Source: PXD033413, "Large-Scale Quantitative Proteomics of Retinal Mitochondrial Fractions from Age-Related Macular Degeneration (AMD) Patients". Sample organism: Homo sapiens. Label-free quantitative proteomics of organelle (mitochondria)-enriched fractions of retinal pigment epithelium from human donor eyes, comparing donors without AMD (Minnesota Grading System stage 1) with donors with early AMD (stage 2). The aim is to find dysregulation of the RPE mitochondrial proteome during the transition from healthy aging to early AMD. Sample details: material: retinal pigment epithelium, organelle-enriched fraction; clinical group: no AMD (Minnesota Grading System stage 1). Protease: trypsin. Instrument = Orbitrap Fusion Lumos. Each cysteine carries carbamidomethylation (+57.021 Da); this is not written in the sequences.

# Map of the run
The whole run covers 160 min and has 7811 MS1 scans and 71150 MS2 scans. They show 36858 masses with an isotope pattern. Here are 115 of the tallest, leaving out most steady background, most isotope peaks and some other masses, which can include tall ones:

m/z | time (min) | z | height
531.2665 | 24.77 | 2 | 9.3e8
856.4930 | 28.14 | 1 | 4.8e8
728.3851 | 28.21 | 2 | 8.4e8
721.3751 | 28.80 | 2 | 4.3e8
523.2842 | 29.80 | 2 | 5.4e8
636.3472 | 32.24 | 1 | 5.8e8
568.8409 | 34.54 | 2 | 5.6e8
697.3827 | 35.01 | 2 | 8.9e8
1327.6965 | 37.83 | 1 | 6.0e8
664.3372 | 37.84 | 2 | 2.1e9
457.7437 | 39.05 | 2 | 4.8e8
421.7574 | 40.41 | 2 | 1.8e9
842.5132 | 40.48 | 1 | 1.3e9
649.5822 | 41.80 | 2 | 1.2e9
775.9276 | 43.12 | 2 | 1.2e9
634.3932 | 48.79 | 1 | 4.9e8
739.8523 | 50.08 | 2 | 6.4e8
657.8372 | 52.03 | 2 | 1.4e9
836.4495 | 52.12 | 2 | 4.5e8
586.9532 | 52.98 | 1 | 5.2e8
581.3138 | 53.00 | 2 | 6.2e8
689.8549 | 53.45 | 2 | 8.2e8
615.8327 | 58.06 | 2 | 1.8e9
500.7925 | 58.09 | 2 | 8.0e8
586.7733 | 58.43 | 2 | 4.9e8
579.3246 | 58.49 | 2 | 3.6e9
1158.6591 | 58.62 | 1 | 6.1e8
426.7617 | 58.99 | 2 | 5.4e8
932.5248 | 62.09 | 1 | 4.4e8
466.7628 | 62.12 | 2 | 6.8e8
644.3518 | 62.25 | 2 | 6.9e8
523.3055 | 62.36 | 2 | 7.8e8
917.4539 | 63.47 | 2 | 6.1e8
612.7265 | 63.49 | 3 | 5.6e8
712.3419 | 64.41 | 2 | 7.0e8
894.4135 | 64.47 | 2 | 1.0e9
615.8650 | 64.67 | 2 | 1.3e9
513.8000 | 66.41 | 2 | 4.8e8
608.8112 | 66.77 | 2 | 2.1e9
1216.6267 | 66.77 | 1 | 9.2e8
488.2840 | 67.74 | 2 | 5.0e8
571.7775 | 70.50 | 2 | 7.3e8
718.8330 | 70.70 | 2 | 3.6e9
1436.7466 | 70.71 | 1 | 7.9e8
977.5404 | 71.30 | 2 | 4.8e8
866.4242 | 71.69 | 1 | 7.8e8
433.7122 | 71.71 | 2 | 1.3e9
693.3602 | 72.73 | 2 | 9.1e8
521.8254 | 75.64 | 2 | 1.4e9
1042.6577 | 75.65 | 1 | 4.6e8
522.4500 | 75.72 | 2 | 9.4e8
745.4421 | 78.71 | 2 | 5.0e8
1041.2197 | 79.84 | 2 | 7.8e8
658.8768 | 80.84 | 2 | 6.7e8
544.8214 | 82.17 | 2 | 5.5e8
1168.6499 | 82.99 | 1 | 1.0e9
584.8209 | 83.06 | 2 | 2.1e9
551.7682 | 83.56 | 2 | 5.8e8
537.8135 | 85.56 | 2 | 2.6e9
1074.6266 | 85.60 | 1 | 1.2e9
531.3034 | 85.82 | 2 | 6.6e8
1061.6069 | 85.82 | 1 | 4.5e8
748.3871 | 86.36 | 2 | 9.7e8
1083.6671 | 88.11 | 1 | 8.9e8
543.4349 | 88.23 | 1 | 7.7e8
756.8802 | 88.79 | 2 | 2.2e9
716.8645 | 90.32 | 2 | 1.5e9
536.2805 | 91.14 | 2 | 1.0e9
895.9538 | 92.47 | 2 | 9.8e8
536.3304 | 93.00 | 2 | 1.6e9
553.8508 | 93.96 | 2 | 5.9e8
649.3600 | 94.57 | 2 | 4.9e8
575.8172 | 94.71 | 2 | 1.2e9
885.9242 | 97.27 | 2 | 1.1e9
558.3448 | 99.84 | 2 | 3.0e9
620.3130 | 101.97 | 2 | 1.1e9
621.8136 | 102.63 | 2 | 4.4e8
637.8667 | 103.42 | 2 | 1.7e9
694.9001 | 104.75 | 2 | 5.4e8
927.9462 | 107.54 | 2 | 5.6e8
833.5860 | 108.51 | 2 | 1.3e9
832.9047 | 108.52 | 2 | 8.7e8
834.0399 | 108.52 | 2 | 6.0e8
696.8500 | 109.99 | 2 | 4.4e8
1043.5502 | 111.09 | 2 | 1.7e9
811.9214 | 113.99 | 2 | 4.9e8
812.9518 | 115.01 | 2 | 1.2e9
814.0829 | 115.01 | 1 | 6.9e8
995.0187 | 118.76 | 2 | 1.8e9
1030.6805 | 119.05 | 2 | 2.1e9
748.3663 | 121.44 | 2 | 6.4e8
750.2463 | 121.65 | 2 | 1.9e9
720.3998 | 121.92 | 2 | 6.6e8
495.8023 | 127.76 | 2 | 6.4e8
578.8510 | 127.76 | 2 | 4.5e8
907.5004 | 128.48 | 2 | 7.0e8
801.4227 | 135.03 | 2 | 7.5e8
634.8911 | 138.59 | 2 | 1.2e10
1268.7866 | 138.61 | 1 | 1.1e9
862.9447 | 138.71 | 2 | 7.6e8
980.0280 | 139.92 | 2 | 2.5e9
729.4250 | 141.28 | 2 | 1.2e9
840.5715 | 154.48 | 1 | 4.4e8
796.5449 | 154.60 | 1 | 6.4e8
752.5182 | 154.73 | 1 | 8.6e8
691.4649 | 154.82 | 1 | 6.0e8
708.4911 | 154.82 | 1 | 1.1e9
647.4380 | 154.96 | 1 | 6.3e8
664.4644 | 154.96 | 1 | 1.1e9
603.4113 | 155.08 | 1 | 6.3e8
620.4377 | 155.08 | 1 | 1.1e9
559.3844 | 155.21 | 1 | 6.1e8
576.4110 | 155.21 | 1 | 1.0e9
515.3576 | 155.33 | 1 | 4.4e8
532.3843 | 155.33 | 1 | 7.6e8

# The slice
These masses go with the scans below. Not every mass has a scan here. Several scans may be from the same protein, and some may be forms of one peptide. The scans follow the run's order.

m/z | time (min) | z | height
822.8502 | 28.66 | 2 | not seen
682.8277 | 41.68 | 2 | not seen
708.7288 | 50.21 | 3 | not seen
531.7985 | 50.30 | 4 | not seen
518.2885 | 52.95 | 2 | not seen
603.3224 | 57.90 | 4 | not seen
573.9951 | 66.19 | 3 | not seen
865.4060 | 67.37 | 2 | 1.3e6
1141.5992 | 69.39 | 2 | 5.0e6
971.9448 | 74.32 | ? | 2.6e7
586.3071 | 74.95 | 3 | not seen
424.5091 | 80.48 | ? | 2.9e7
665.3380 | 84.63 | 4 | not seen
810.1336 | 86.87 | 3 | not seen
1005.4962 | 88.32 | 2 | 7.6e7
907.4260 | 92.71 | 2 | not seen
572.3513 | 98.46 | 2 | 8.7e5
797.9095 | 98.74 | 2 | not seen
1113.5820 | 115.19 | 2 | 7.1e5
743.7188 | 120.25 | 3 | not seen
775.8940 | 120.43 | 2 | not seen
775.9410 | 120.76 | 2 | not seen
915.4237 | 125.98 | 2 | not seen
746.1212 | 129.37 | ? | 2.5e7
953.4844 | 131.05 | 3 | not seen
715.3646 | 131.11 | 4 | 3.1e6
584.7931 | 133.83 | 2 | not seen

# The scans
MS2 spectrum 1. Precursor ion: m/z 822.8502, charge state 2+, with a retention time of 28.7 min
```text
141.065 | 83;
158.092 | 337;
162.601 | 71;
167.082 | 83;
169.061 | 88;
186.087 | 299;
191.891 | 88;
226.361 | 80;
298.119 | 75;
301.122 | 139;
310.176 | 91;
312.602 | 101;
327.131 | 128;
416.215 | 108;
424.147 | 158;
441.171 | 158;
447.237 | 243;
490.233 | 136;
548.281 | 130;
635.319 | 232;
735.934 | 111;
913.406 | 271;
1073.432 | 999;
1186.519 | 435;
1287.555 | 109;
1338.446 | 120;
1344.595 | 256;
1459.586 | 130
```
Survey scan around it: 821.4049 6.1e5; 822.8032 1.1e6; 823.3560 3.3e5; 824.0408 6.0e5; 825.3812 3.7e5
Interpreted peaks: 1073.432 y(8); 1186.519 y(9); 158.092 a(2); 186.087 b(2); 913.406 y(7); 1344.595 y(11); 447.237 y(3); 635.319 y(5); 441.171 b(5)-H2O; 548.281 y(4); 1287.555 y(10); 310.176 y(2); 169.061 b(2)-NH3
Hits: {"NADGTICYDSTHYK": "almost certain"}
Source protein: Aldo-keto reductase family 1 member A1 (AKR1A1, P14550)

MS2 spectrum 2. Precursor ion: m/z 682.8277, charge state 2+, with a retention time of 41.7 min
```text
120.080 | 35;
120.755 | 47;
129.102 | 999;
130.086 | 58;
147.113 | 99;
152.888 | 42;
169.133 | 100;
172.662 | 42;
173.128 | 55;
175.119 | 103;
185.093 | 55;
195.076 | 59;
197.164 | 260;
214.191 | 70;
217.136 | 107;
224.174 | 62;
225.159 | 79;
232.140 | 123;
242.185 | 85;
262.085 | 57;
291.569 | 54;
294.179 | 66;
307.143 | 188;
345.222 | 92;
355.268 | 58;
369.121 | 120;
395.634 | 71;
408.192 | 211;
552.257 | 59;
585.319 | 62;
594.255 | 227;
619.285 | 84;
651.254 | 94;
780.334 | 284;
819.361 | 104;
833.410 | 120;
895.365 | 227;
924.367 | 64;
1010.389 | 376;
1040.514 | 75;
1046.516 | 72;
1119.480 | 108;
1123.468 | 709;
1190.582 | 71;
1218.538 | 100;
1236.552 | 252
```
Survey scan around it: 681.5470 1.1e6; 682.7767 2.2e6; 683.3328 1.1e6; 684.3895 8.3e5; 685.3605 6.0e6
Interpreted peaks: 129.102 y(1)-H2O; 1123.468 y(9); 1010.389 y(8); 780.334 y(6); 1236.552 y(10); 895.365 y(7); 594.255 y(5); 408.192 y(3); 307.143 y(2); 1218.538 b(10); 147.113 y(1); 242.185 b(2); 225.159 b(2)-NH3; 1040.514 b(9)-H2O; 214.191 a(2); 585.319 b(5); 224.174 b(2)-H2O; 130.086 y(1)-NH3; 355.268 b(3); 262.085 internal TC
Hits: {"KILDDWGETCK": "almost certain"}
Source protein: Mesencephalic astrocyte-derived neurotrophic factor (MANF, P55145)

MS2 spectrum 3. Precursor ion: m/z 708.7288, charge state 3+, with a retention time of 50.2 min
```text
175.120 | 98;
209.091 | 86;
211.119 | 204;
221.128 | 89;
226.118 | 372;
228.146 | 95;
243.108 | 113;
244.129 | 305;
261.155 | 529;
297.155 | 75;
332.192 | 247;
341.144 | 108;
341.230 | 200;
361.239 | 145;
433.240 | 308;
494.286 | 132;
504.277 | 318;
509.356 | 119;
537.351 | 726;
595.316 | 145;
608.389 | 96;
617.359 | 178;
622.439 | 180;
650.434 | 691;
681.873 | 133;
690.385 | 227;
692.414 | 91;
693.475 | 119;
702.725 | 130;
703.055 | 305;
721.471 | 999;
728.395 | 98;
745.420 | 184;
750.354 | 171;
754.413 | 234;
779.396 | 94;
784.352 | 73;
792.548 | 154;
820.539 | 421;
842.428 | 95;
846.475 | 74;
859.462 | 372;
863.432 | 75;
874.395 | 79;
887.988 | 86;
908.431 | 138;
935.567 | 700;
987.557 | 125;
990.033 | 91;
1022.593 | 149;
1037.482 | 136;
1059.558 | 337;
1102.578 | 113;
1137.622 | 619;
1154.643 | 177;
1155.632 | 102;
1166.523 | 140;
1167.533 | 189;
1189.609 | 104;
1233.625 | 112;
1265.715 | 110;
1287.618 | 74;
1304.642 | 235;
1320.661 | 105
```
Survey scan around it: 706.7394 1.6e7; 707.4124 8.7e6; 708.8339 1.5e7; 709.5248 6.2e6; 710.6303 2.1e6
Interpreted peaks: 721.471 b(7); 537.351 b(5); 935.567 b(9); 650.434 b(6); 1137.622 b(11); 261.155 y(2); 820.539 b(8); 859.462 y(8); 504.277 y(5); 433.240 y(4); 703.055 precursor-NH3³⁺; 244.129 y(2)-NH3; 332.192 y(3); 1304.642 y(12); 754.413 b(14)²⁺; 690.385 b(13)²⁺; 211.119 b(2)-NH3; 341.230 b(3); 745.420 y(7); 622.439 a(6); 617.359 y(6); 792.548 a(8); 1022.593 b(10); 595.316 y(11)²⁺; 361.239 b(7)²⁺; 681.873 b(13)-NH3²⁺; 494.286 y(9)²⁺; 702.725 precursor-H2O³⁺; 987.557 y(9); 693.475 a(7); 509.356 a(5); 243.108 internal NQ; 1102.578 y(10); 1265.715 b(12); 1189.609 y(11); 728.395 y(7)-NH3; 842.428 y(8)-NH3; 228.146 b(2); 887.988 b(17)-H2O²⁺; 846.475 b(16)²⁺; 1287.618 y(12)-NH3
Hits: {"ARIPVIAVDSDKNQLATANK": "almost certain"}
Source protein: Peroxisomal bifunctional enzyme (EHHADH, Q08426)

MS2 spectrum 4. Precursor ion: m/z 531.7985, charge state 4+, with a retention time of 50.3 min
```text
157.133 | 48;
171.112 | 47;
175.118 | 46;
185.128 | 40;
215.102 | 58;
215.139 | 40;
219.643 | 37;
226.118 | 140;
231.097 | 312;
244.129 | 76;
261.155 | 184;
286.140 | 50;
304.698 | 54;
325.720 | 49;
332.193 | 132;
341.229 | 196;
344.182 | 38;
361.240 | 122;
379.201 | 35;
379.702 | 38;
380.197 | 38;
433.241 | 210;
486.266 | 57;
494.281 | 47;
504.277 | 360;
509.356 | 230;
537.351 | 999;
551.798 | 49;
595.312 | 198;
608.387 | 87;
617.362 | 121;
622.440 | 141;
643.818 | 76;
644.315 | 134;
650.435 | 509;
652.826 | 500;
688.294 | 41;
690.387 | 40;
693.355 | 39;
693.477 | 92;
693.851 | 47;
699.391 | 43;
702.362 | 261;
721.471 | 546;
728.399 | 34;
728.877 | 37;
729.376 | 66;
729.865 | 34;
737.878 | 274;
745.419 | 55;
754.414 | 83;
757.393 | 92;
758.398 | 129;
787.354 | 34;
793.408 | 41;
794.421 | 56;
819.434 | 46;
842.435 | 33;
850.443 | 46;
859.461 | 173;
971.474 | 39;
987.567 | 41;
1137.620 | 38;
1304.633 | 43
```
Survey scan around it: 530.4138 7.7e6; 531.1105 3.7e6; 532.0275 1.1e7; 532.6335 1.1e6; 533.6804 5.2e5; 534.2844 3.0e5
The same neutral mass as scan 3, in a different charge state and at about the same time. Recurring here: scan 3's y(5), y(6), y(7), y(8), y(9), y(9)²⁺, y(11)²⁺ and y(12).
Interpreted peaks: 537.351 b(5); 721.471 b(7); 650.435 b(6); 652.826 y(12)²⁺; 504.277 y(5); 737.878 y(14)²⁺; 702.362 y(13)²⁺; 509.356 a(5); 433.241 y(4); 595.312 y(11)²⁺; 341.229 b(3); 261.155 y(2); 859.461 y(8); 622.440 a(6); 644.315 y(12)-NH3²⁺; 332.193 y(3); 361.240 b(7)²⁺; 617.362 y(6); 693.477 a(7); 754.414 b(14)²⁺; 244.129 y(2)-NH3; 643.818 y(12)-H2O²⁺; 729.376 y(14)-H2O²⁺ iso1; 215.102 internal VD; 486.266 y(5)-H2O; 794.421 y(15)²⁺; 745.419 y(7); 286.140 internal AVD; 551.798 y(10)²⁺; 325.720 b(6)²⁺; 157.133 internal IA-CO; 171.112 internal AV; 693.851 y(13)-NH3²⁺; 494.281 y(9)²⁺; 1304.633 y(12); 987.567 y(9); 690.387 b(13)²⁺; 185.128 internal IA; 693.355 y(13)-H2O²⁺; 1137.620 b(11); 728.877 y(14)-H2O²⁺; 219.643 b(4)²⁺; 728.399 y(7)-NH3; 842.435 y(8)-NH3
Hits: {"ARIPVIAVDSDKNQLATANK": "almost certain"}
Source protein: Peroxisomal bifunctional enzyme (EHHADH, Q08426)

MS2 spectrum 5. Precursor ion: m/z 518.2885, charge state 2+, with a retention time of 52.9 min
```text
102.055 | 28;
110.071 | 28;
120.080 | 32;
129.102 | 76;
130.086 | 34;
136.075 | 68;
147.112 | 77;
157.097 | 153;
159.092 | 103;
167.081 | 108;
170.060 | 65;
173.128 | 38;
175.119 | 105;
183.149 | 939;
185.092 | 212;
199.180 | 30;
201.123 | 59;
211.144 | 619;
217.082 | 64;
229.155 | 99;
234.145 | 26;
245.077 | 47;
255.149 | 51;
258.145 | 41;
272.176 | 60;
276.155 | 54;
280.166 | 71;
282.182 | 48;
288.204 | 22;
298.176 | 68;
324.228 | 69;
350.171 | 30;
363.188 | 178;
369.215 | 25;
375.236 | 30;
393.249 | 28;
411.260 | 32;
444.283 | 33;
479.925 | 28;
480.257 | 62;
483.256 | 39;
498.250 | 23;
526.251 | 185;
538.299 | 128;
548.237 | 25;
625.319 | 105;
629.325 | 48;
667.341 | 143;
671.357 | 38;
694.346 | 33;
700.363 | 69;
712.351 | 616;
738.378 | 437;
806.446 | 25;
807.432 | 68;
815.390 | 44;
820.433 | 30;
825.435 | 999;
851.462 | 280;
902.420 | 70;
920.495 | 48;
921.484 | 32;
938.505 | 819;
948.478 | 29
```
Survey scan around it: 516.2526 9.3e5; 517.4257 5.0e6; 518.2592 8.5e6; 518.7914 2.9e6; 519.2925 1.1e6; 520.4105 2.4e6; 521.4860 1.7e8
Interpreted peaks: 825.435 y(7); 183.149 a(2); 211.144 b(2); 712.351 y(6); 526.251 y(4); 363.188 y(3); 625.319 y(5); 147.112 y(1); 129.102 y(1)-H2O; 324.228 b(3); 136.075 imm Y; 807.432 y(7)-H2O; 217.082 internal SE; 201.123 internal IS; 276.155 y(2); 258.145 y(2)-H2O; 173.128 internal IS-CO; 130.086 y(1)-NH3; 694.346 y(6)-H2O; 411.260 b(4); 921.484 y(8)-NH3; 350.171 internal SVY; 102.055 imm E; 393.249 b(4)-H2O
Hits: {"PLISVYSEK": "almost certain"}
Source protein: Large ribosomal subunit protein uL4 (RPL4, P36578)

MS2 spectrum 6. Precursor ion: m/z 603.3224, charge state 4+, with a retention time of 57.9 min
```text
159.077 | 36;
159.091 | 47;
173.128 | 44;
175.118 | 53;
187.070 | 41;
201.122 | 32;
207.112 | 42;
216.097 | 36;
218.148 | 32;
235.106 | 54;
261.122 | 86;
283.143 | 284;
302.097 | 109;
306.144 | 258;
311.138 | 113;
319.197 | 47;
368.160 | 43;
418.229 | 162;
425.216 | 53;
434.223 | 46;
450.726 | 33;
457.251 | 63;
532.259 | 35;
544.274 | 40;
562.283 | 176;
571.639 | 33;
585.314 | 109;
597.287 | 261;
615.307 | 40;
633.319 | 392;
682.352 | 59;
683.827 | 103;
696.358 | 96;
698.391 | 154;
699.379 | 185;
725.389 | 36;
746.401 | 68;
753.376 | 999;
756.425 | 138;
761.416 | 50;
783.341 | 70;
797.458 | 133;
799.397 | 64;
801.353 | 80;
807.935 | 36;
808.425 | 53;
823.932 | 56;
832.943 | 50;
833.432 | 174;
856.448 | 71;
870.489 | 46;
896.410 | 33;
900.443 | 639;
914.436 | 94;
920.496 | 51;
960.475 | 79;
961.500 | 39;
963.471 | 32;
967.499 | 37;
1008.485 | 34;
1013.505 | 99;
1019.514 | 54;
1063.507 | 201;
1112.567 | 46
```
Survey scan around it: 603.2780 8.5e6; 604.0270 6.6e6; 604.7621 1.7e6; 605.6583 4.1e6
Interpreted peaks: 633.319 y(7); 699.379 b(7); 562.283 y(6); 833.432 y(9); 418.229 y(4); 856.448 y(16)²⁺; 746.401 y(8); 682.352 b(7)-NH3; 823.932 b(15)-H2O²⁺; 832.943 b(15)²⁺; 159.091 imm W; 544.274 y(6)-H2O; 615.307 y(7)-H2O; 961.500 y(10); 807.935 y(15)²⁺; 216.097 internal AGS; 725.389 b(13)²⁺
Hits: {"KLASQGNPPLKEWQSLAGSPSSK": "highly likely"}
Source protein: Peroxisomal bifunctional enzyme (EHHADH, Q08426)
Further peaks fit a co-eluting peptide: AAYFGVYDTAK (2+), giving 218.148 y(2); 306.144 b(3); 319.197 y(3); 434.223 y(4); 597.287 y(5); 696.358 y(6); 753.376 y(7); 900.443 y(8); 1063.507 y(9)

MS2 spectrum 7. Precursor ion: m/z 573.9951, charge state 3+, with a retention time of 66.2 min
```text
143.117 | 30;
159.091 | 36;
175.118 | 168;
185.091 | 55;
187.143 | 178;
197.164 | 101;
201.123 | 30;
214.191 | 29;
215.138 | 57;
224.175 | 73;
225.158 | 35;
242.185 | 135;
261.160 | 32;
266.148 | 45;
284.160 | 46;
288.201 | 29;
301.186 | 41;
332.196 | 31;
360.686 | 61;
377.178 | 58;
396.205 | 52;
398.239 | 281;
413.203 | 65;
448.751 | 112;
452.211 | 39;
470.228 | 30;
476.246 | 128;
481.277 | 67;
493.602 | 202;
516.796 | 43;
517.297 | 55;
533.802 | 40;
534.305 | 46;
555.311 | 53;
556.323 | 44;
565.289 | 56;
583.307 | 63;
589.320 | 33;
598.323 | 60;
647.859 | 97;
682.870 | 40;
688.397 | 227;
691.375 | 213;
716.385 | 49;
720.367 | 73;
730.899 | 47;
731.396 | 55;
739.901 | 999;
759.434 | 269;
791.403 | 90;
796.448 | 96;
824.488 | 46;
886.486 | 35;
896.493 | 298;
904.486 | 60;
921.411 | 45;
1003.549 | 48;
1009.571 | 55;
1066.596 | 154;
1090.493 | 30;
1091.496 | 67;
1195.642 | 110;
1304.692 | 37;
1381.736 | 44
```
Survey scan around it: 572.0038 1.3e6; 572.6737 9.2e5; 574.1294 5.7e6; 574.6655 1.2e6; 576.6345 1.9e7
Interpreted peaks: 739.901 y(14)²⁺; 896.493 y(8); 759.434 y(7); 688.397 y(6); 691.375 y(13)²⁺; 493.602 y(14)³⁺; 175.118 y(1); 1066.596 y(10); 242.185 b(2); 476.246 y(4); 448.751 y(8)²⁺; 1195.642 y(11); 647.859 y(12)²⁺; 796.448 y(15)²⁺; 224.175 b(2)-H2O; 481.277 b(9)²⁺; 413.203 internal PSVE; 583.307 internal PSVEGL; 598.323 y(11)²⁺; 377.178 y(3); 517.297 b(10)²⁺ iso1; 185.091 internal PS; 1009.571 y(9); 731.396 y(14)-NH3²⁺; 730.899 y(14)-H2O²⁺; 284.160 internal PSV; 534.305 y(10)²⁺ iso1; 824.488 b(8); 266.148 internal PSV-H2O; 1381.736 y(13); 516.796 b(10)²⁺; 682.870 y(13)-NH3²⁺; 533.802 y(10)²⁺; 225.158 b(2)-NH3; 589.320 y(11)-H2O²⁺; 214.191 a(2)
Hits: {"KLPSVEGLHAIVVSDR": "almost certain"}
Source protein: Ragulator complex protein LAMTOR3 (LAMTOR3, Q9UHA4)

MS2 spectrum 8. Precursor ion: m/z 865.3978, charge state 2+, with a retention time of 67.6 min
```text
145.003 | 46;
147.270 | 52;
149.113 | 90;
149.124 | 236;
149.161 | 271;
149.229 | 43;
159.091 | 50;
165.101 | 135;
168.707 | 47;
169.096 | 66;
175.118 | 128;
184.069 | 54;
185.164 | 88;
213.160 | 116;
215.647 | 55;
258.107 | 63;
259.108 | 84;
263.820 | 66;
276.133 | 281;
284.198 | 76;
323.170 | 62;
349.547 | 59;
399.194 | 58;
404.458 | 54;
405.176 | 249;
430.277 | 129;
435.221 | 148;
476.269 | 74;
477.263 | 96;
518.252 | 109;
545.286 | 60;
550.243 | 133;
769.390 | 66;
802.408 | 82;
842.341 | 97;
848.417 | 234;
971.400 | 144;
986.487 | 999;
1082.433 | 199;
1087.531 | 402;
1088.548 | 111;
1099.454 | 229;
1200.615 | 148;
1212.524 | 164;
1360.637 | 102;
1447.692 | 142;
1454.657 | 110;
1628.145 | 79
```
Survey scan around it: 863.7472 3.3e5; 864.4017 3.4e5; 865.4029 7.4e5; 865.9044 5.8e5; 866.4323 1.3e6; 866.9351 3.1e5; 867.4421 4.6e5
Interpreted peaks: 276.133 b(2); 405.176 b(3); 1099.454 y(10); 1082.433 y(10)-NH3; 1212.524 y(11); 435.221 y(5); 971.400 y(9); 550.243 y(6); 1454.657 y(13); 518.252 b(4); 842.341 y(8); 259.108 b(2)-NH3
Hits: {"FQELIQEYEDSGGSK": "almost certain"}
Source protein: S-adenosyl-L-methionine-dependent tRNA 4-demethylwyosine synthase TYW1B (TYW1B, Q6NUM6) (or a close relative)

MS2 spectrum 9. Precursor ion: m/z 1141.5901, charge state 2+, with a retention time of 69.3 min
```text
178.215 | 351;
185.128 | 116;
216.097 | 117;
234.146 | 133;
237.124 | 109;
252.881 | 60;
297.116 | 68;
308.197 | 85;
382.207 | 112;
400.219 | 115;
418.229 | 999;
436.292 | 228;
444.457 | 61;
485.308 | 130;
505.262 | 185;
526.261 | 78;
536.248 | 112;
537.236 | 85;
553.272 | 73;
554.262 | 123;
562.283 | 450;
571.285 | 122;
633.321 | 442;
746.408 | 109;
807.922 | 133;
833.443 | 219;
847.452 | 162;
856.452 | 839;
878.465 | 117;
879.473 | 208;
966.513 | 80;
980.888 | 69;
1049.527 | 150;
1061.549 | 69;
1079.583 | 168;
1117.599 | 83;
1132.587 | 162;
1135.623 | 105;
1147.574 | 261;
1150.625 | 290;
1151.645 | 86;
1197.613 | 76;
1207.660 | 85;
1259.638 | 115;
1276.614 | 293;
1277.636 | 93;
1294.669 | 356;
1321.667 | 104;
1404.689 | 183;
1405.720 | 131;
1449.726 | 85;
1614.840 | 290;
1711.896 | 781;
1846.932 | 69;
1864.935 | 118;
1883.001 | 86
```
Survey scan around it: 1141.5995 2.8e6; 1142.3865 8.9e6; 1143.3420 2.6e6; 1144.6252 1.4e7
Relative to scan 6, this peptide measures about 128.09 Da lighter. The peaks in common include that scan's y(4), y(6), y(7), y(8), y(9), y(15)²⁺ and y(16)²⁺. Shifted by that mass: that scan's b(7) to 571.285 (b(6) here).
Interpreted peaks: 418.229 y(4); 856.452 y(16)²⁺; 1711.896 y(16); 562.283 y(6); 633.321 y(7); 1276.614 y(12); 1614.840 y(15); 1147.574 y(11); 436.292 internal PPLK; 833.443 y(9); 505.262 y(5); 1404.689 y(13); 847.452 y(16)-H2O²⁺; 1132.587 precursor-H2O²⁺; 1049.527 y(20)²⁺; 807.922 y(15)²⁺; 234.146 y(2); 554.262 b(6)-NH3; 571.285 b(6); 1864.935 b(18); 216.097 internal SQ; 878.465 b(9); 185.128 b(2); 400.219 b(4); 382.207 b(4)-H2O; 746.408 y(8); 1135.623 b(11); 1321.667 b(12); 1883.001 y(18); 308.197 internal PPL; 1449.726 b(13); 1117.599 b(11)-H2O; 553.272 b(6)-H2O; 1846.932 b(18)-H2O
Hits: {"LASQGNPPLKEWQSLAGSPSSK": "almost certain"}
Source protein: Peroxisomal bifunctional enzyme (EHHADH, Q08426)

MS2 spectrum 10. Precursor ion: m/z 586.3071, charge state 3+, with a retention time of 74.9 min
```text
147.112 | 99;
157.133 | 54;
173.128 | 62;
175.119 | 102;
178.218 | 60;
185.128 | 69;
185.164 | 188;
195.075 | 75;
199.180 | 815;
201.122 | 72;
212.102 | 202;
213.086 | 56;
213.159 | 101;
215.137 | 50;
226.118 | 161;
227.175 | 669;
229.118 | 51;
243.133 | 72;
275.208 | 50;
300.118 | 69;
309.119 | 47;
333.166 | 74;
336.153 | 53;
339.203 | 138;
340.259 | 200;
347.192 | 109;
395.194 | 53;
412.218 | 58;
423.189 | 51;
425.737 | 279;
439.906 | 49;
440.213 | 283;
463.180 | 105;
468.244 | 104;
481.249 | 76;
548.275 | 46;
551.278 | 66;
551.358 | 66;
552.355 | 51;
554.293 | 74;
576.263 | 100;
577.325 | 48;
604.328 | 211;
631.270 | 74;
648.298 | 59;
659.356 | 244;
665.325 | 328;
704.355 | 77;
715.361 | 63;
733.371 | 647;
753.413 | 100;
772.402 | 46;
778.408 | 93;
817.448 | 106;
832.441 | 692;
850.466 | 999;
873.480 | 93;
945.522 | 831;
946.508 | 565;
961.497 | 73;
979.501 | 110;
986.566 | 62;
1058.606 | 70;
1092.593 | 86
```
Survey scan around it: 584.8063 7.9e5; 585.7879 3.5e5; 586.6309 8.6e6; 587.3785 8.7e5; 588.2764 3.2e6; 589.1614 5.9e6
Interpreted peaks: 850.466 y(7); 665.325 b(6); 440.213 b(4); 425.737 y(7)²⁺; 659.356 y(11)²⁺; 212.102 b(2); 339.203 internal IPQ; 979.501 y(8); 463.180 internal PSDY; 468.244 internal PQLE; 576.263 internal PSDYL; 753.413 y(6); 147.112 y(1); 778.408 b(7); 1092.593 y(9); 481.249 y(8)-H2O²⁺; 195.075 b(2)-NH3; 961.497 y(8)-H2O; 300.118 internal PSD; 551.278 internal PDIPQ; 551.358 y(4); 648.298 b(6)-NH3; 412.218 a(4); 423.189 b(4)-NH3; 275.208 y(2); 309.119 b(3)-H2O
Hits: {"NPDIPQLEPSDYLKK": "almost certain"}
Source protein: Peroxisomal bifunctional enzyme (EHHADH, Q08426)

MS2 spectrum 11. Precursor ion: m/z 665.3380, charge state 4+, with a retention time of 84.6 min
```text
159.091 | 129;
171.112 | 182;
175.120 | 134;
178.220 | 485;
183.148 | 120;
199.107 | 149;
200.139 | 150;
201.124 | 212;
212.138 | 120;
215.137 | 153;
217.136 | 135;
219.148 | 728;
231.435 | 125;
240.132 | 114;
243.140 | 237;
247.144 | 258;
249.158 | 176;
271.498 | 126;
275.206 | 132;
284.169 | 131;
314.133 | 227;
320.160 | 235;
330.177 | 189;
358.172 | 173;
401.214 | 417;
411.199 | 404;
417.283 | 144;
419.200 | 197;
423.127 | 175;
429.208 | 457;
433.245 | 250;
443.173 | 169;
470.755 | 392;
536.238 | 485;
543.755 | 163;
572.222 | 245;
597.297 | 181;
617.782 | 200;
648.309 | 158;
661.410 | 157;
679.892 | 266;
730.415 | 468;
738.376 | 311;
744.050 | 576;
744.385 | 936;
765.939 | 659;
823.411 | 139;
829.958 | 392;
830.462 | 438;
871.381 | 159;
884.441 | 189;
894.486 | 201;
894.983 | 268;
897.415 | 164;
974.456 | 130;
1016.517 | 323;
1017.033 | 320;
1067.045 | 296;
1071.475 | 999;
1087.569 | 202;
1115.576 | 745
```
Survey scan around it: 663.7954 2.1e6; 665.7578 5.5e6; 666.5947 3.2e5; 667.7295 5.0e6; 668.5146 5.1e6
Interpreted peaks: -
Hits: unknown

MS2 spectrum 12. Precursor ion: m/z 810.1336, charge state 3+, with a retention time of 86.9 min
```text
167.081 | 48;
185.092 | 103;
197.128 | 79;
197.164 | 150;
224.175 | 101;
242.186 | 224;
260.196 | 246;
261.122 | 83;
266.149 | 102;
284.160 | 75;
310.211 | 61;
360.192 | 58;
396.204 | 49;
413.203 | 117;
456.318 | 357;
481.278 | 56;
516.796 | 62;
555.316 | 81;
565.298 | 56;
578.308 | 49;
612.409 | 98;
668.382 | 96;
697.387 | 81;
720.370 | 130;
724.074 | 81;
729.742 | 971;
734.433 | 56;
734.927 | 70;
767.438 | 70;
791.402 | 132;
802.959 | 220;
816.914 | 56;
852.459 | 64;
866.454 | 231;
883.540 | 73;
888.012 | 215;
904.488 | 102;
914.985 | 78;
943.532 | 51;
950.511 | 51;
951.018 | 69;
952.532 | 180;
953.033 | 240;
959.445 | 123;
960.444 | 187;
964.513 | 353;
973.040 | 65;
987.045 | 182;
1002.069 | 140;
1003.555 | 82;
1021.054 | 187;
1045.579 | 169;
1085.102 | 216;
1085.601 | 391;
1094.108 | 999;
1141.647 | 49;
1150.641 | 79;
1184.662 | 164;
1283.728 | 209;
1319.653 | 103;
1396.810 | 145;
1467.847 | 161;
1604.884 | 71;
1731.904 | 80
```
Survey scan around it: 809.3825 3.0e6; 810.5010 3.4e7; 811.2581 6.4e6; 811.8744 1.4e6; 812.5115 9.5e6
Relative to scan 7, the neutral mass is about 708.42 Da heavier. Recurring here: scan 7's b(2), b(9)²⁺ and b(10)²⁺. Moved by the same mass: scan 7's y(1) to 883.540 (y(8) here), y(3) to 1085.601 (y(10) here), y(4) to 1184.662 (y(11) here), y(6) to 1396.810 (y(13) here), y(7) to 1467.847 (y(14) here).
Interpreted peaks: 1094.108 y(21)²⁺; 729.742 y(21)³⁺; 1085.601 y(10); 456.318 y(4); 260.196 y(2); 953.033 y(18)²⁺ iso1; 242.186 b(2); 802.959 y(15)²⁺; 1085.102 b(21)²⁺; 888.012 y(17)²⁺; 1283.728 y(12); 987.045 b(19)²⁺; 952.532 y(18)²⁺; 1045.579 y(20)²⁺; 1184.662 y(11); 1467.847 y(14); 1396.810 y(13); 1002.069 y(19)²⁺; 413.203 internal PSVE; 185.092 internal PS; 266.149 internal PSV-H2O; 224.175 b(2)-H2O; 612.409 y(6); 697.387 y(20)³⁺; 197.128 internal VP; 1150.641 y(22)²⁺; 284.160 internal PSV; 883.540 y(8); 767.438 y(22)³⁺; 516.796 b(10)²⁺; 310.211 internal PVI; 481.278 b(9)²⁺; 734.433 y(14)²⁺; 943.532 b(9)-H2O; 1141.647 b(22)²⁺; 167.081 internal PS-H2O
Hits: {"KLPSVEGLHAIVVSDRDGVPVIK": "almost certain"}
Source protein: Ragulator complex protein LAMTOR3 (LAMTOR3, Q9UHA4)

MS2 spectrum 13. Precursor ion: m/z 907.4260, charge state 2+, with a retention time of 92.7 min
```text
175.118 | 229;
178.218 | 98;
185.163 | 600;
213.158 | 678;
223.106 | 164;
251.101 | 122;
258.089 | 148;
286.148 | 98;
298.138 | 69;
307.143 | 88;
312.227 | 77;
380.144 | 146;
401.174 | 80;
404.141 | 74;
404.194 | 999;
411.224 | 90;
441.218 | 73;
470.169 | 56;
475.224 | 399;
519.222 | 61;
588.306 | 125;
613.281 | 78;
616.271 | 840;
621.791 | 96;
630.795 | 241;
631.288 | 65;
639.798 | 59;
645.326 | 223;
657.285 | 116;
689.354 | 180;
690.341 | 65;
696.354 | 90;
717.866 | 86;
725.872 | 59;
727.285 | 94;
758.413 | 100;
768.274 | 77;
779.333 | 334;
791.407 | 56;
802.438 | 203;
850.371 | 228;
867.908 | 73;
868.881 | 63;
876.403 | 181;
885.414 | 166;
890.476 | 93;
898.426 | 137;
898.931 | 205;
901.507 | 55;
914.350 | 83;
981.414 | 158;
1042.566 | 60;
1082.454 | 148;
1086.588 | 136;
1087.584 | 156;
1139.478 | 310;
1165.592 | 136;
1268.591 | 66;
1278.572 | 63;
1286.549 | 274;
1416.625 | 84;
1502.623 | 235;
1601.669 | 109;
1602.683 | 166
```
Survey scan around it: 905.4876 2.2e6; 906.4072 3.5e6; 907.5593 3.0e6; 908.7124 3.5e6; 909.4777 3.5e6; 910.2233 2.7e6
Interpreted peaks: 404.194 y(3); 616.271 y(5); 213.158 b(2); 185.163 a(2); 779.333 y(6); 1139.478 y(10); 1286.549 y(11); 1502.623 y(13); 850.371 y(7); 898.931 precursor-H2O²⁺ iso1; 1602.683 y(14) iso1; 981.414 y(8); 258.089 internal PC; 1082.454 y(9); 898.426 precursor-H2O²⁺; 1601.669 y(14); 307.143 y(2); 312.227 b(3); 519.222 y(4); 470.169 internal PDPC
Hits: {"IVVSEFGTMAYPDPCK": "almost certain"}
Source protein: Beta,beta-carotene 15,15'-dioxygenase (BCO1, Q9HAY6)

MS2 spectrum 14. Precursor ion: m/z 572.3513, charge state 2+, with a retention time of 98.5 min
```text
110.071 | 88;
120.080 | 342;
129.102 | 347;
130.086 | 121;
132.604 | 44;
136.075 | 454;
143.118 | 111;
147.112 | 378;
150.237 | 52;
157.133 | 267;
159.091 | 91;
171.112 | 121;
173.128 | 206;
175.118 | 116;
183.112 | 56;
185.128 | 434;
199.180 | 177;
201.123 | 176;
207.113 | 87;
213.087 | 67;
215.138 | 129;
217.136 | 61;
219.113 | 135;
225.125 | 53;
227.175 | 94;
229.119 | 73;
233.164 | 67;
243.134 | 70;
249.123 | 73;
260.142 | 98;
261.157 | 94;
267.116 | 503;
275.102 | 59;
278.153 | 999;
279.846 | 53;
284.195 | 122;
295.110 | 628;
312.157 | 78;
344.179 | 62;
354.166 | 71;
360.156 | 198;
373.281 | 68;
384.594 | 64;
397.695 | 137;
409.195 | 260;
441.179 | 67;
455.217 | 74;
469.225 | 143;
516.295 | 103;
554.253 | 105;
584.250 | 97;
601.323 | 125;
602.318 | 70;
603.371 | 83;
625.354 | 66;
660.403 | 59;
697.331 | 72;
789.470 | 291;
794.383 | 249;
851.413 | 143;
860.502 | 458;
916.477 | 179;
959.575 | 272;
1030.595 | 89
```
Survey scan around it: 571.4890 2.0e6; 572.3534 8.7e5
Interpreted peaks: 860.502 y(8); 185.128 b(2); 147.112 y(1); 129.102 y(1)-H2O; 789.470 y(7); 959.575 y(9); 157.133 a(2); 284.195 b(3); 130.086 y(1)-NH3; 603.371 y(5); 373.281 y(3); 344.179 internal TEI
Hits: {"LAVASVTEILK": "almost certain"}
Source protein: DnaJ homolog subfamily C member 13 (DNAJC13, O75165)

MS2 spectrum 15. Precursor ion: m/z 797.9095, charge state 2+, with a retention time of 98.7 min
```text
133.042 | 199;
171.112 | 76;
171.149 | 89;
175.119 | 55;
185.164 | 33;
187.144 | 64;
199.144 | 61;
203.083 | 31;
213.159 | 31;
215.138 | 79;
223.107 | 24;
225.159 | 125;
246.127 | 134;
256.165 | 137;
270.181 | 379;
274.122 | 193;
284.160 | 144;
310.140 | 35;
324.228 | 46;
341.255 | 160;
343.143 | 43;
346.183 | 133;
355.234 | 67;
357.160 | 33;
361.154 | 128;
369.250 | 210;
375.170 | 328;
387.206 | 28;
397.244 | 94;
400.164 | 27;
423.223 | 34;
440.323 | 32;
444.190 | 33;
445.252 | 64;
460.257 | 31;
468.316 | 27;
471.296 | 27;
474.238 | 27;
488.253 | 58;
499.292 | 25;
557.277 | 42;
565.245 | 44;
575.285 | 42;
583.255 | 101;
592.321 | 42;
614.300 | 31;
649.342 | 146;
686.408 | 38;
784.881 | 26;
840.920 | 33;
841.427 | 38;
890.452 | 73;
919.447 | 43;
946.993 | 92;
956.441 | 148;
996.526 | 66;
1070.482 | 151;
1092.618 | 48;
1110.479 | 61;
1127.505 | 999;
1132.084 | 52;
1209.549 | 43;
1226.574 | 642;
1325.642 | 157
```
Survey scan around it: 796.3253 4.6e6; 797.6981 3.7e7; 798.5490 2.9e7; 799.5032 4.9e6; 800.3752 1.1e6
Interpreted peaks: 1127.505 y(10); 1226.574 y(11); 270.181 b(3); 369.250 b(4); 133.042 imm C(cam); 341.255 a(4); 1325.642 y(12); 1070.482 y(9); 956.441 y(8); 649.342 y(6); 256.165 internal GVV; 346.183 y(3); 171.149 internal VV-CO; 171.112 b(2); 355.234 internal GVVV; 445.252 y(4); 199.144 internal VV; 1110.479 y(10)-NH3; 175.119 y(1); 1209.549 y(11)-NH3; 592.321 y(5); 440.323 a(5); 468.316 b(5)
Hits: {"IGVVVGNCFGFVGNR": "almost certain"}
Source protein: Peroxisomal bifunctional enzyme (EHHADH, Q08426)

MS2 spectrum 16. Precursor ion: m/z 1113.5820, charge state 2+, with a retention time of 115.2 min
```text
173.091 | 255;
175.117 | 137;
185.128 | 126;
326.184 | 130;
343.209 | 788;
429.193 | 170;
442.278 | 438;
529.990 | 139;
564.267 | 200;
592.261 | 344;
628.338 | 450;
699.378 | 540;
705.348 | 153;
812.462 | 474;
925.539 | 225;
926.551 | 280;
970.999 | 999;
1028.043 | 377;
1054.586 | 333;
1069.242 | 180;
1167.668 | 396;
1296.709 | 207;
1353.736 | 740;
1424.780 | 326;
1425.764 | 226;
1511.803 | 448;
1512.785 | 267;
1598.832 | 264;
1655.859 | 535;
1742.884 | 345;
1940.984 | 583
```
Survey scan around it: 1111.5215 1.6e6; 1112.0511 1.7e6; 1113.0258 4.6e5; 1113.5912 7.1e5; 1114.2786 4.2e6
Interpreted peaks: 970.999 y(20)²⁺; 343.209 y(3); 1353.736 y(13); 1940.984 y(20); 699.378 y(7); 1655.859 b(18); 812.462 y(8); 628.338 b(7); 1511.803 y(15); 442.278 y(4); 1167.668 y(11); 1742.884 y(18); 1054.586 y(10); 1424.780 y(14); 1598.832 b(17); 173.091 b(2); 925.539 y(9); 1296.709 y(12); 175.117 y(1); 326.184 y(3)-NH3; 185.128 internal AL
Hits: {"TALPTSGSSAGELELLAGEVPAR": "almost certain"}
Source protein: Epsin-1 (EPN1, Q9Y6I3)

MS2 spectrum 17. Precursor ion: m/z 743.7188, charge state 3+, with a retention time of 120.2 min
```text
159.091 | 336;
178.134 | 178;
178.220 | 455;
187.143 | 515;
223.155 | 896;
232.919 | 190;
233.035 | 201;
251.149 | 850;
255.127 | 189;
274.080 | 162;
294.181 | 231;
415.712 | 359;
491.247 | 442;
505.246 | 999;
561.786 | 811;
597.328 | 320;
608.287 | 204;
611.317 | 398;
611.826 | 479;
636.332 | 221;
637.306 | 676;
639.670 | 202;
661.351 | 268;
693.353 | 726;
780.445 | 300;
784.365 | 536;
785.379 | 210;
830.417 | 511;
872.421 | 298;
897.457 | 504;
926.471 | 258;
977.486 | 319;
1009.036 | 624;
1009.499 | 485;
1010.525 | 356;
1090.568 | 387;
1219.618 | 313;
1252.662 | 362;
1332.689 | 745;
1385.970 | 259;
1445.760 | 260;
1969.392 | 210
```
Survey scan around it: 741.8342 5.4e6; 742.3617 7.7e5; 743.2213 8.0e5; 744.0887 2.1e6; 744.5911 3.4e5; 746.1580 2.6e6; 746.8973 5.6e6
Interpreted peaks: 223.155 a(2); 251.149 b(2); 561.786 b(10)-NH3²⁺; 1332.689 y(12); 693.353 y(7); 637.306 b(6); 784.365 b(7); 830.417 y(8); 897.457 b(8); 1090.568 y(10); 1252.662 b(11); 415.712 y(8)²⁺; 1010.525 b(9); 977.486 y(9); 1219.618 y(11); 1445.760 y(13); 294.181 y(2); 636.332 y(6); 255.127 b(5)²⁺
Hits: {"HLSGNQFILELFHGPTGSFK": "almost certain"}
Source protein: Threonine synthase-like 1 (THNSL1, Q8IYQ7)

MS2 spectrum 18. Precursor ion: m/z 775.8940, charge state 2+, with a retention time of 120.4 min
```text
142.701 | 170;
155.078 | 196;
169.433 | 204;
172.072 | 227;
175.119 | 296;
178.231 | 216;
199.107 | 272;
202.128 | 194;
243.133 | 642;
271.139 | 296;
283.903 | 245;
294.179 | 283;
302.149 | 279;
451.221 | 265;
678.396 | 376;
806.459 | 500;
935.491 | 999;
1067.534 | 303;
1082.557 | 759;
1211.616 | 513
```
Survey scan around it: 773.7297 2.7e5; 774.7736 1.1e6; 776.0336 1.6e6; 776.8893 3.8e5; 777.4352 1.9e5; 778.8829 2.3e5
Interpreted peaks: 935.491 y(7); 1082.557 y(8); 243.133 internal LE; 1211.616 y(9); 806.459 y(6); 678.396 y(5); 175.119 y(1); 199.107 a(2); 451.221 b(4)-H2O
Hits: {"EPLEFEQYLNLR": "almost certain"}
Source protein: DnaJ homolog subfamily C member 13 (DNAJC13, O75165)

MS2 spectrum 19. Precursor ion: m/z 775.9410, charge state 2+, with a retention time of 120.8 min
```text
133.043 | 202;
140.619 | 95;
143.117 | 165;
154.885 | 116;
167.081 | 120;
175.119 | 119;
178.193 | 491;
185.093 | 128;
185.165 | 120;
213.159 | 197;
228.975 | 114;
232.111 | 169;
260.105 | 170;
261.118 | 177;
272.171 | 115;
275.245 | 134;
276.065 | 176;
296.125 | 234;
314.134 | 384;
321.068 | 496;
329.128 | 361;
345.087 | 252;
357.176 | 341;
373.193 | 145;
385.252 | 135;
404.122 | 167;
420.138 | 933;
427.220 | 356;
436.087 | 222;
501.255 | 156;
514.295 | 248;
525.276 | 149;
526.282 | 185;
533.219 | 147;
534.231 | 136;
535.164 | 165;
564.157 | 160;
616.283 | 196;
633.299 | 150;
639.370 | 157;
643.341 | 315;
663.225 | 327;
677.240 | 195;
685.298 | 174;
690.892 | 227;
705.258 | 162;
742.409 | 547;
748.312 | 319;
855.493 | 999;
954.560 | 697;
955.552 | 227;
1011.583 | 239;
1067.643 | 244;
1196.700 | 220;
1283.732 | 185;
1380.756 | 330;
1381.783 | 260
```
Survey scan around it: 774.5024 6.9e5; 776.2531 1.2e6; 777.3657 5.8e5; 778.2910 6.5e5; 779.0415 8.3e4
Interpreted peaks: 855.493 y(7); 954.560 y(8); 742.409 y(6); 314.134 internal PSE; 427.220 internal PSEL; 1380.756 y(12); 643.341 y(5); 514.295 y(4); 1067.643 y(9); 296.125 internal PSE-H2O; 690.892 y(12)²⁺; 1196.700 y(10); 1283.732 y(11); 143.117 a(2); 639.370 internal PSELVL; 385.252 y(3); 175.119 y(1); 272.171 y(2)
Hits: {"AVPSELVLVEEIPR": "almost certain"}
Source protein: Malonate--CoA ligase ACSF3, mitochondrial (ACSF3, Q4G176)

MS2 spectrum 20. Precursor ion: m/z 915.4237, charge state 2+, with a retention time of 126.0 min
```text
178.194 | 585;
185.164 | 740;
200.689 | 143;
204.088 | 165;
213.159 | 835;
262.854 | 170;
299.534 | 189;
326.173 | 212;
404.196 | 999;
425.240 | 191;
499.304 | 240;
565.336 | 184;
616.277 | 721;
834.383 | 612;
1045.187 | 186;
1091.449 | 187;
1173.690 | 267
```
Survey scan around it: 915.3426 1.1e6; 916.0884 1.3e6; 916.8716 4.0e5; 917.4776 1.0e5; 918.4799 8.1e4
Relative to scan 13, the neutral mass is about 16.00 Da heavier. Shared peaks include scan 13's b(2), y(3) and y(5).
Interpreted peaks: 404.196 y(3); 213.159 b(2); 185.164 a(2); 616.277 y(5)
Hits: {"IVVSEFGTM[+15.9949]AYPDPCK": "about even"}
Source protein: Beta,beta-carotene 15,15'-dioxygenase (BCO1, Q9HAY6), if the peptide is right

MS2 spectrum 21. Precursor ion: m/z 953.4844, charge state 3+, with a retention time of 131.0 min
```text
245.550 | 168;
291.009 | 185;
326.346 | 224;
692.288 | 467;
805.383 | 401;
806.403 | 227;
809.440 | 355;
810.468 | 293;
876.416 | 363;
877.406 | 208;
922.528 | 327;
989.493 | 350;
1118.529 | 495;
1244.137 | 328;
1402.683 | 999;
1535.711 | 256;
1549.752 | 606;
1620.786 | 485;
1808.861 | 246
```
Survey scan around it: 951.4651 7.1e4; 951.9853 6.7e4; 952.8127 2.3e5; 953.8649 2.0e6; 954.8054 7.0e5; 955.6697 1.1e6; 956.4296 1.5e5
Interpreted peaks: 1402.683 y(13); 1549.752 y(14); 1118.529 y(9); 1620.786 y(15); 692.288 y(5); 805.383 y(6); 876.416 y(7); 809.440 b(8); 989.493 y(8); 1244.137 y(24)²⁺; 922.528 b(9); 1808.861 y(17)
Hits: {"NEKPVVAAIQGMAFGGGLELALGCHYR": "highly likely"}
Source protein: Peroxisomal bifunctional enzyme (EHHADH, Q08426)

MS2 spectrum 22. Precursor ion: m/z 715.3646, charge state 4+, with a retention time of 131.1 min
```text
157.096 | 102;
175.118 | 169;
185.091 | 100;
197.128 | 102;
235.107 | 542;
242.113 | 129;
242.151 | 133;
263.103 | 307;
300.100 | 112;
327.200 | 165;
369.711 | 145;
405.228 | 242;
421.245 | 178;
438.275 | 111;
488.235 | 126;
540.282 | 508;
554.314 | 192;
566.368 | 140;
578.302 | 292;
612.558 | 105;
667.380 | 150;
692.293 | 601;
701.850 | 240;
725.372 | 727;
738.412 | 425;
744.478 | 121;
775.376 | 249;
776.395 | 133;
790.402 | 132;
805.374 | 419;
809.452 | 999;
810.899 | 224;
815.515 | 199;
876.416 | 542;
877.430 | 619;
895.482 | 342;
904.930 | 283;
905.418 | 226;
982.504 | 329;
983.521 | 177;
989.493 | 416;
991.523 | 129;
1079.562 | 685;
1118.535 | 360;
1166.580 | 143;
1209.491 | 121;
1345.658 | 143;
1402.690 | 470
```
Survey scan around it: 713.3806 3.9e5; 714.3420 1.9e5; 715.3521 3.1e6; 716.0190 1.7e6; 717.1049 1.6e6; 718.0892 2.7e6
Same neutral mass as scan 21, at another charge and at about the same time. Shared peaks include scan 21's b(8), y(5), y(6), y(7), y(8), y(9) and y(13).
Interpreted peaks: 809.452 b(8); 692.293 y(5); 876.416 y(7); 1402.690 y(13); 738.412 b(7); 805.374 y(6); 989.493 y(8); 1118.535 y(9); 904.930 y(17)²⁺; 775.376 y(14)²⁺; 405.228 b(8)²⁺; 701.850 y(13)²⁺; 810.899 y(15)²⁺; 554.314 b(11)²⁺; 983.521 b(20)-NH3²⁺; 175.118 y(1); 667.380 b(6); 369.711 b(7)²⁺; 1345.658 y(12); 242.151 internal IQ; 197.128 internal PV
Hits: {"NEKPVVAAIQGMAFGGGLELALGCHYR": "almost certain"}
Source protein: Peroxisomal bifunctional enzyme (EHHADH, Q08426)
Further peaks fit a co-eluting peptide: DFSPSGIFGAFQR (2+), giving 263.103 b(2); 578.302 y(5); 725.372 y(6); 895.482 y(8); 982.504 y(9); 1079.562 y(10)

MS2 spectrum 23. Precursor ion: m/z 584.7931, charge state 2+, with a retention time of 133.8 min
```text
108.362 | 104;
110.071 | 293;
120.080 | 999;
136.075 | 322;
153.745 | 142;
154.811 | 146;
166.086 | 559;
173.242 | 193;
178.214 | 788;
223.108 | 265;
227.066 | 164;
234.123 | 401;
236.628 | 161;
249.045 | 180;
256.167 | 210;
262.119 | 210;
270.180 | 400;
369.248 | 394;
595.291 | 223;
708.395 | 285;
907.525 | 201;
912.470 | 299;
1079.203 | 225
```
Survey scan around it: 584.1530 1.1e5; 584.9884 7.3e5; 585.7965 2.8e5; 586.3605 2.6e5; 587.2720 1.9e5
Compared with scan 15, this peptide measures about 426.23 Da lighter. Recurring here: that scan's b(3) and b(4). Shifted by that mass: that scan's y(5) to 166.086 (y(1) here), y(6) to 223.108 (y(2) here).
Interpreted peaks: 120.080 imm F; 166.086 y(1); 270.180 b(3); 369.248 b(4); 223.108 y(2); 256.167 internal GVV
Hits: {"IGVVVGNCFGF": "highly likely"}
Source protein: Peroxisomal bifunctional enzyme (EHHADH, Q08426)

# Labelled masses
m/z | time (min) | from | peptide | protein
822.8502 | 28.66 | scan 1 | NADGTICYDSTHYK | AKR1A1
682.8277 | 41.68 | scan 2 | KILDDWGETCK | MANF
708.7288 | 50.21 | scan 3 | ARIPVIAVDSDKNQLATANK | EHHADH
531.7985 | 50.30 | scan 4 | ARIPVIAVDSDKNQLATANK | EHHADH
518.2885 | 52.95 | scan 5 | PLISVYSEK | RPL4
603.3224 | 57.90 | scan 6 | KLASQGNPPLKEWQSLAGSPSSK | EHHADH
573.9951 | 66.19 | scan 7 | KLPSVEGLHAIVVSDR | LAMTOR3
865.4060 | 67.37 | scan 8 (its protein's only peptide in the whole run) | FQELIQEYEDSGGSK | TYW1B (or a close relative) (rests on one peptide)
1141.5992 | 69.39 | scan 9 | LASQGNPPLKEWQSLAGSPSSK | EHHADH
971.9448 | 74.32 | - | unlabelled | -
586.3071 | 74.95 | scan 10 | NPDIPQLEPSDYLKK | EHHADH
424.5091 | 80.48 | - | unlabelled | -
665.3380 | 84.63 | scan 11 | unlabelled | -
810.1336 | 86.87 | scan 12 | KLPSVEGLHAIVVSDRDGVPVIK | LAMTOR3
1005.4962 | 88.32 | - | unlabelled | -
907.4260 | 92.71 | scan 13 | IVVSEFGTMAYPDPCK | BCO1
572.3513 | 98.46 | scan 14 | LAVASVTEILK | DNAJC13
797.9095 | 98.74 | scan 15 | IGVVVGNCFGFVGNR | EHHADH
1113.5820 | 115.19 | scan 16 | TALPTSGSSAGELELLAGEVPAR | EPN1
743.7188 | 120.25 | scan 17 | HLSGNQFILELFHGPTGSFK | THNSL1
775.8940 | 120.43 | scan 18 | EPLEFEQYLNLR | DNAJC13
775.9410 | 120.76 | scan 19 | AVPSELVLVEEIPR | ACSF3
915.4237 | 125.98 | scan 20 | IVVSEFGTM[+15.9949]AYPDPCK (uncertain) | BCO1, if the peptide is right
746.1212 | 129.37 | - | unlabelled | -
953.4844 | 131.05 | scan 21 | NEKPVVAAIQGMAFGGGLELALGCHYR | EHHADH
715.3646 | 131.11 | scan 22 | NEKPVVAAIQGMAFGGGLELALGCHYR | EHHADH
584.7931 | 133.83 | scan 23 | IGVVVGNCFGF | EHHADH

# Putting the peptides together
- Scans 3, 4, 6, 9, 10, 15, 21, 22 and 23: 7 peptides of Peroxisomal bifunctional enzyme (EHHADH, Q08426). These scans cover residues 86-112, 319-338, 469-483 and 686-722 of its 723 residues.
- Scans 7 and 12: 2 peptides of Ragulator complex protein LAMTOR3 (LAMTOR3, Q9UHA4). These scans cover residues 12-34 of its 124 residues.
- Scans 14 and 18: 2 peptides of DnaJ homolog subfamily C member 13 (DNAJC13, O75165). These scans cover residues 211-222 and 1621-1631 of its 2243 residues.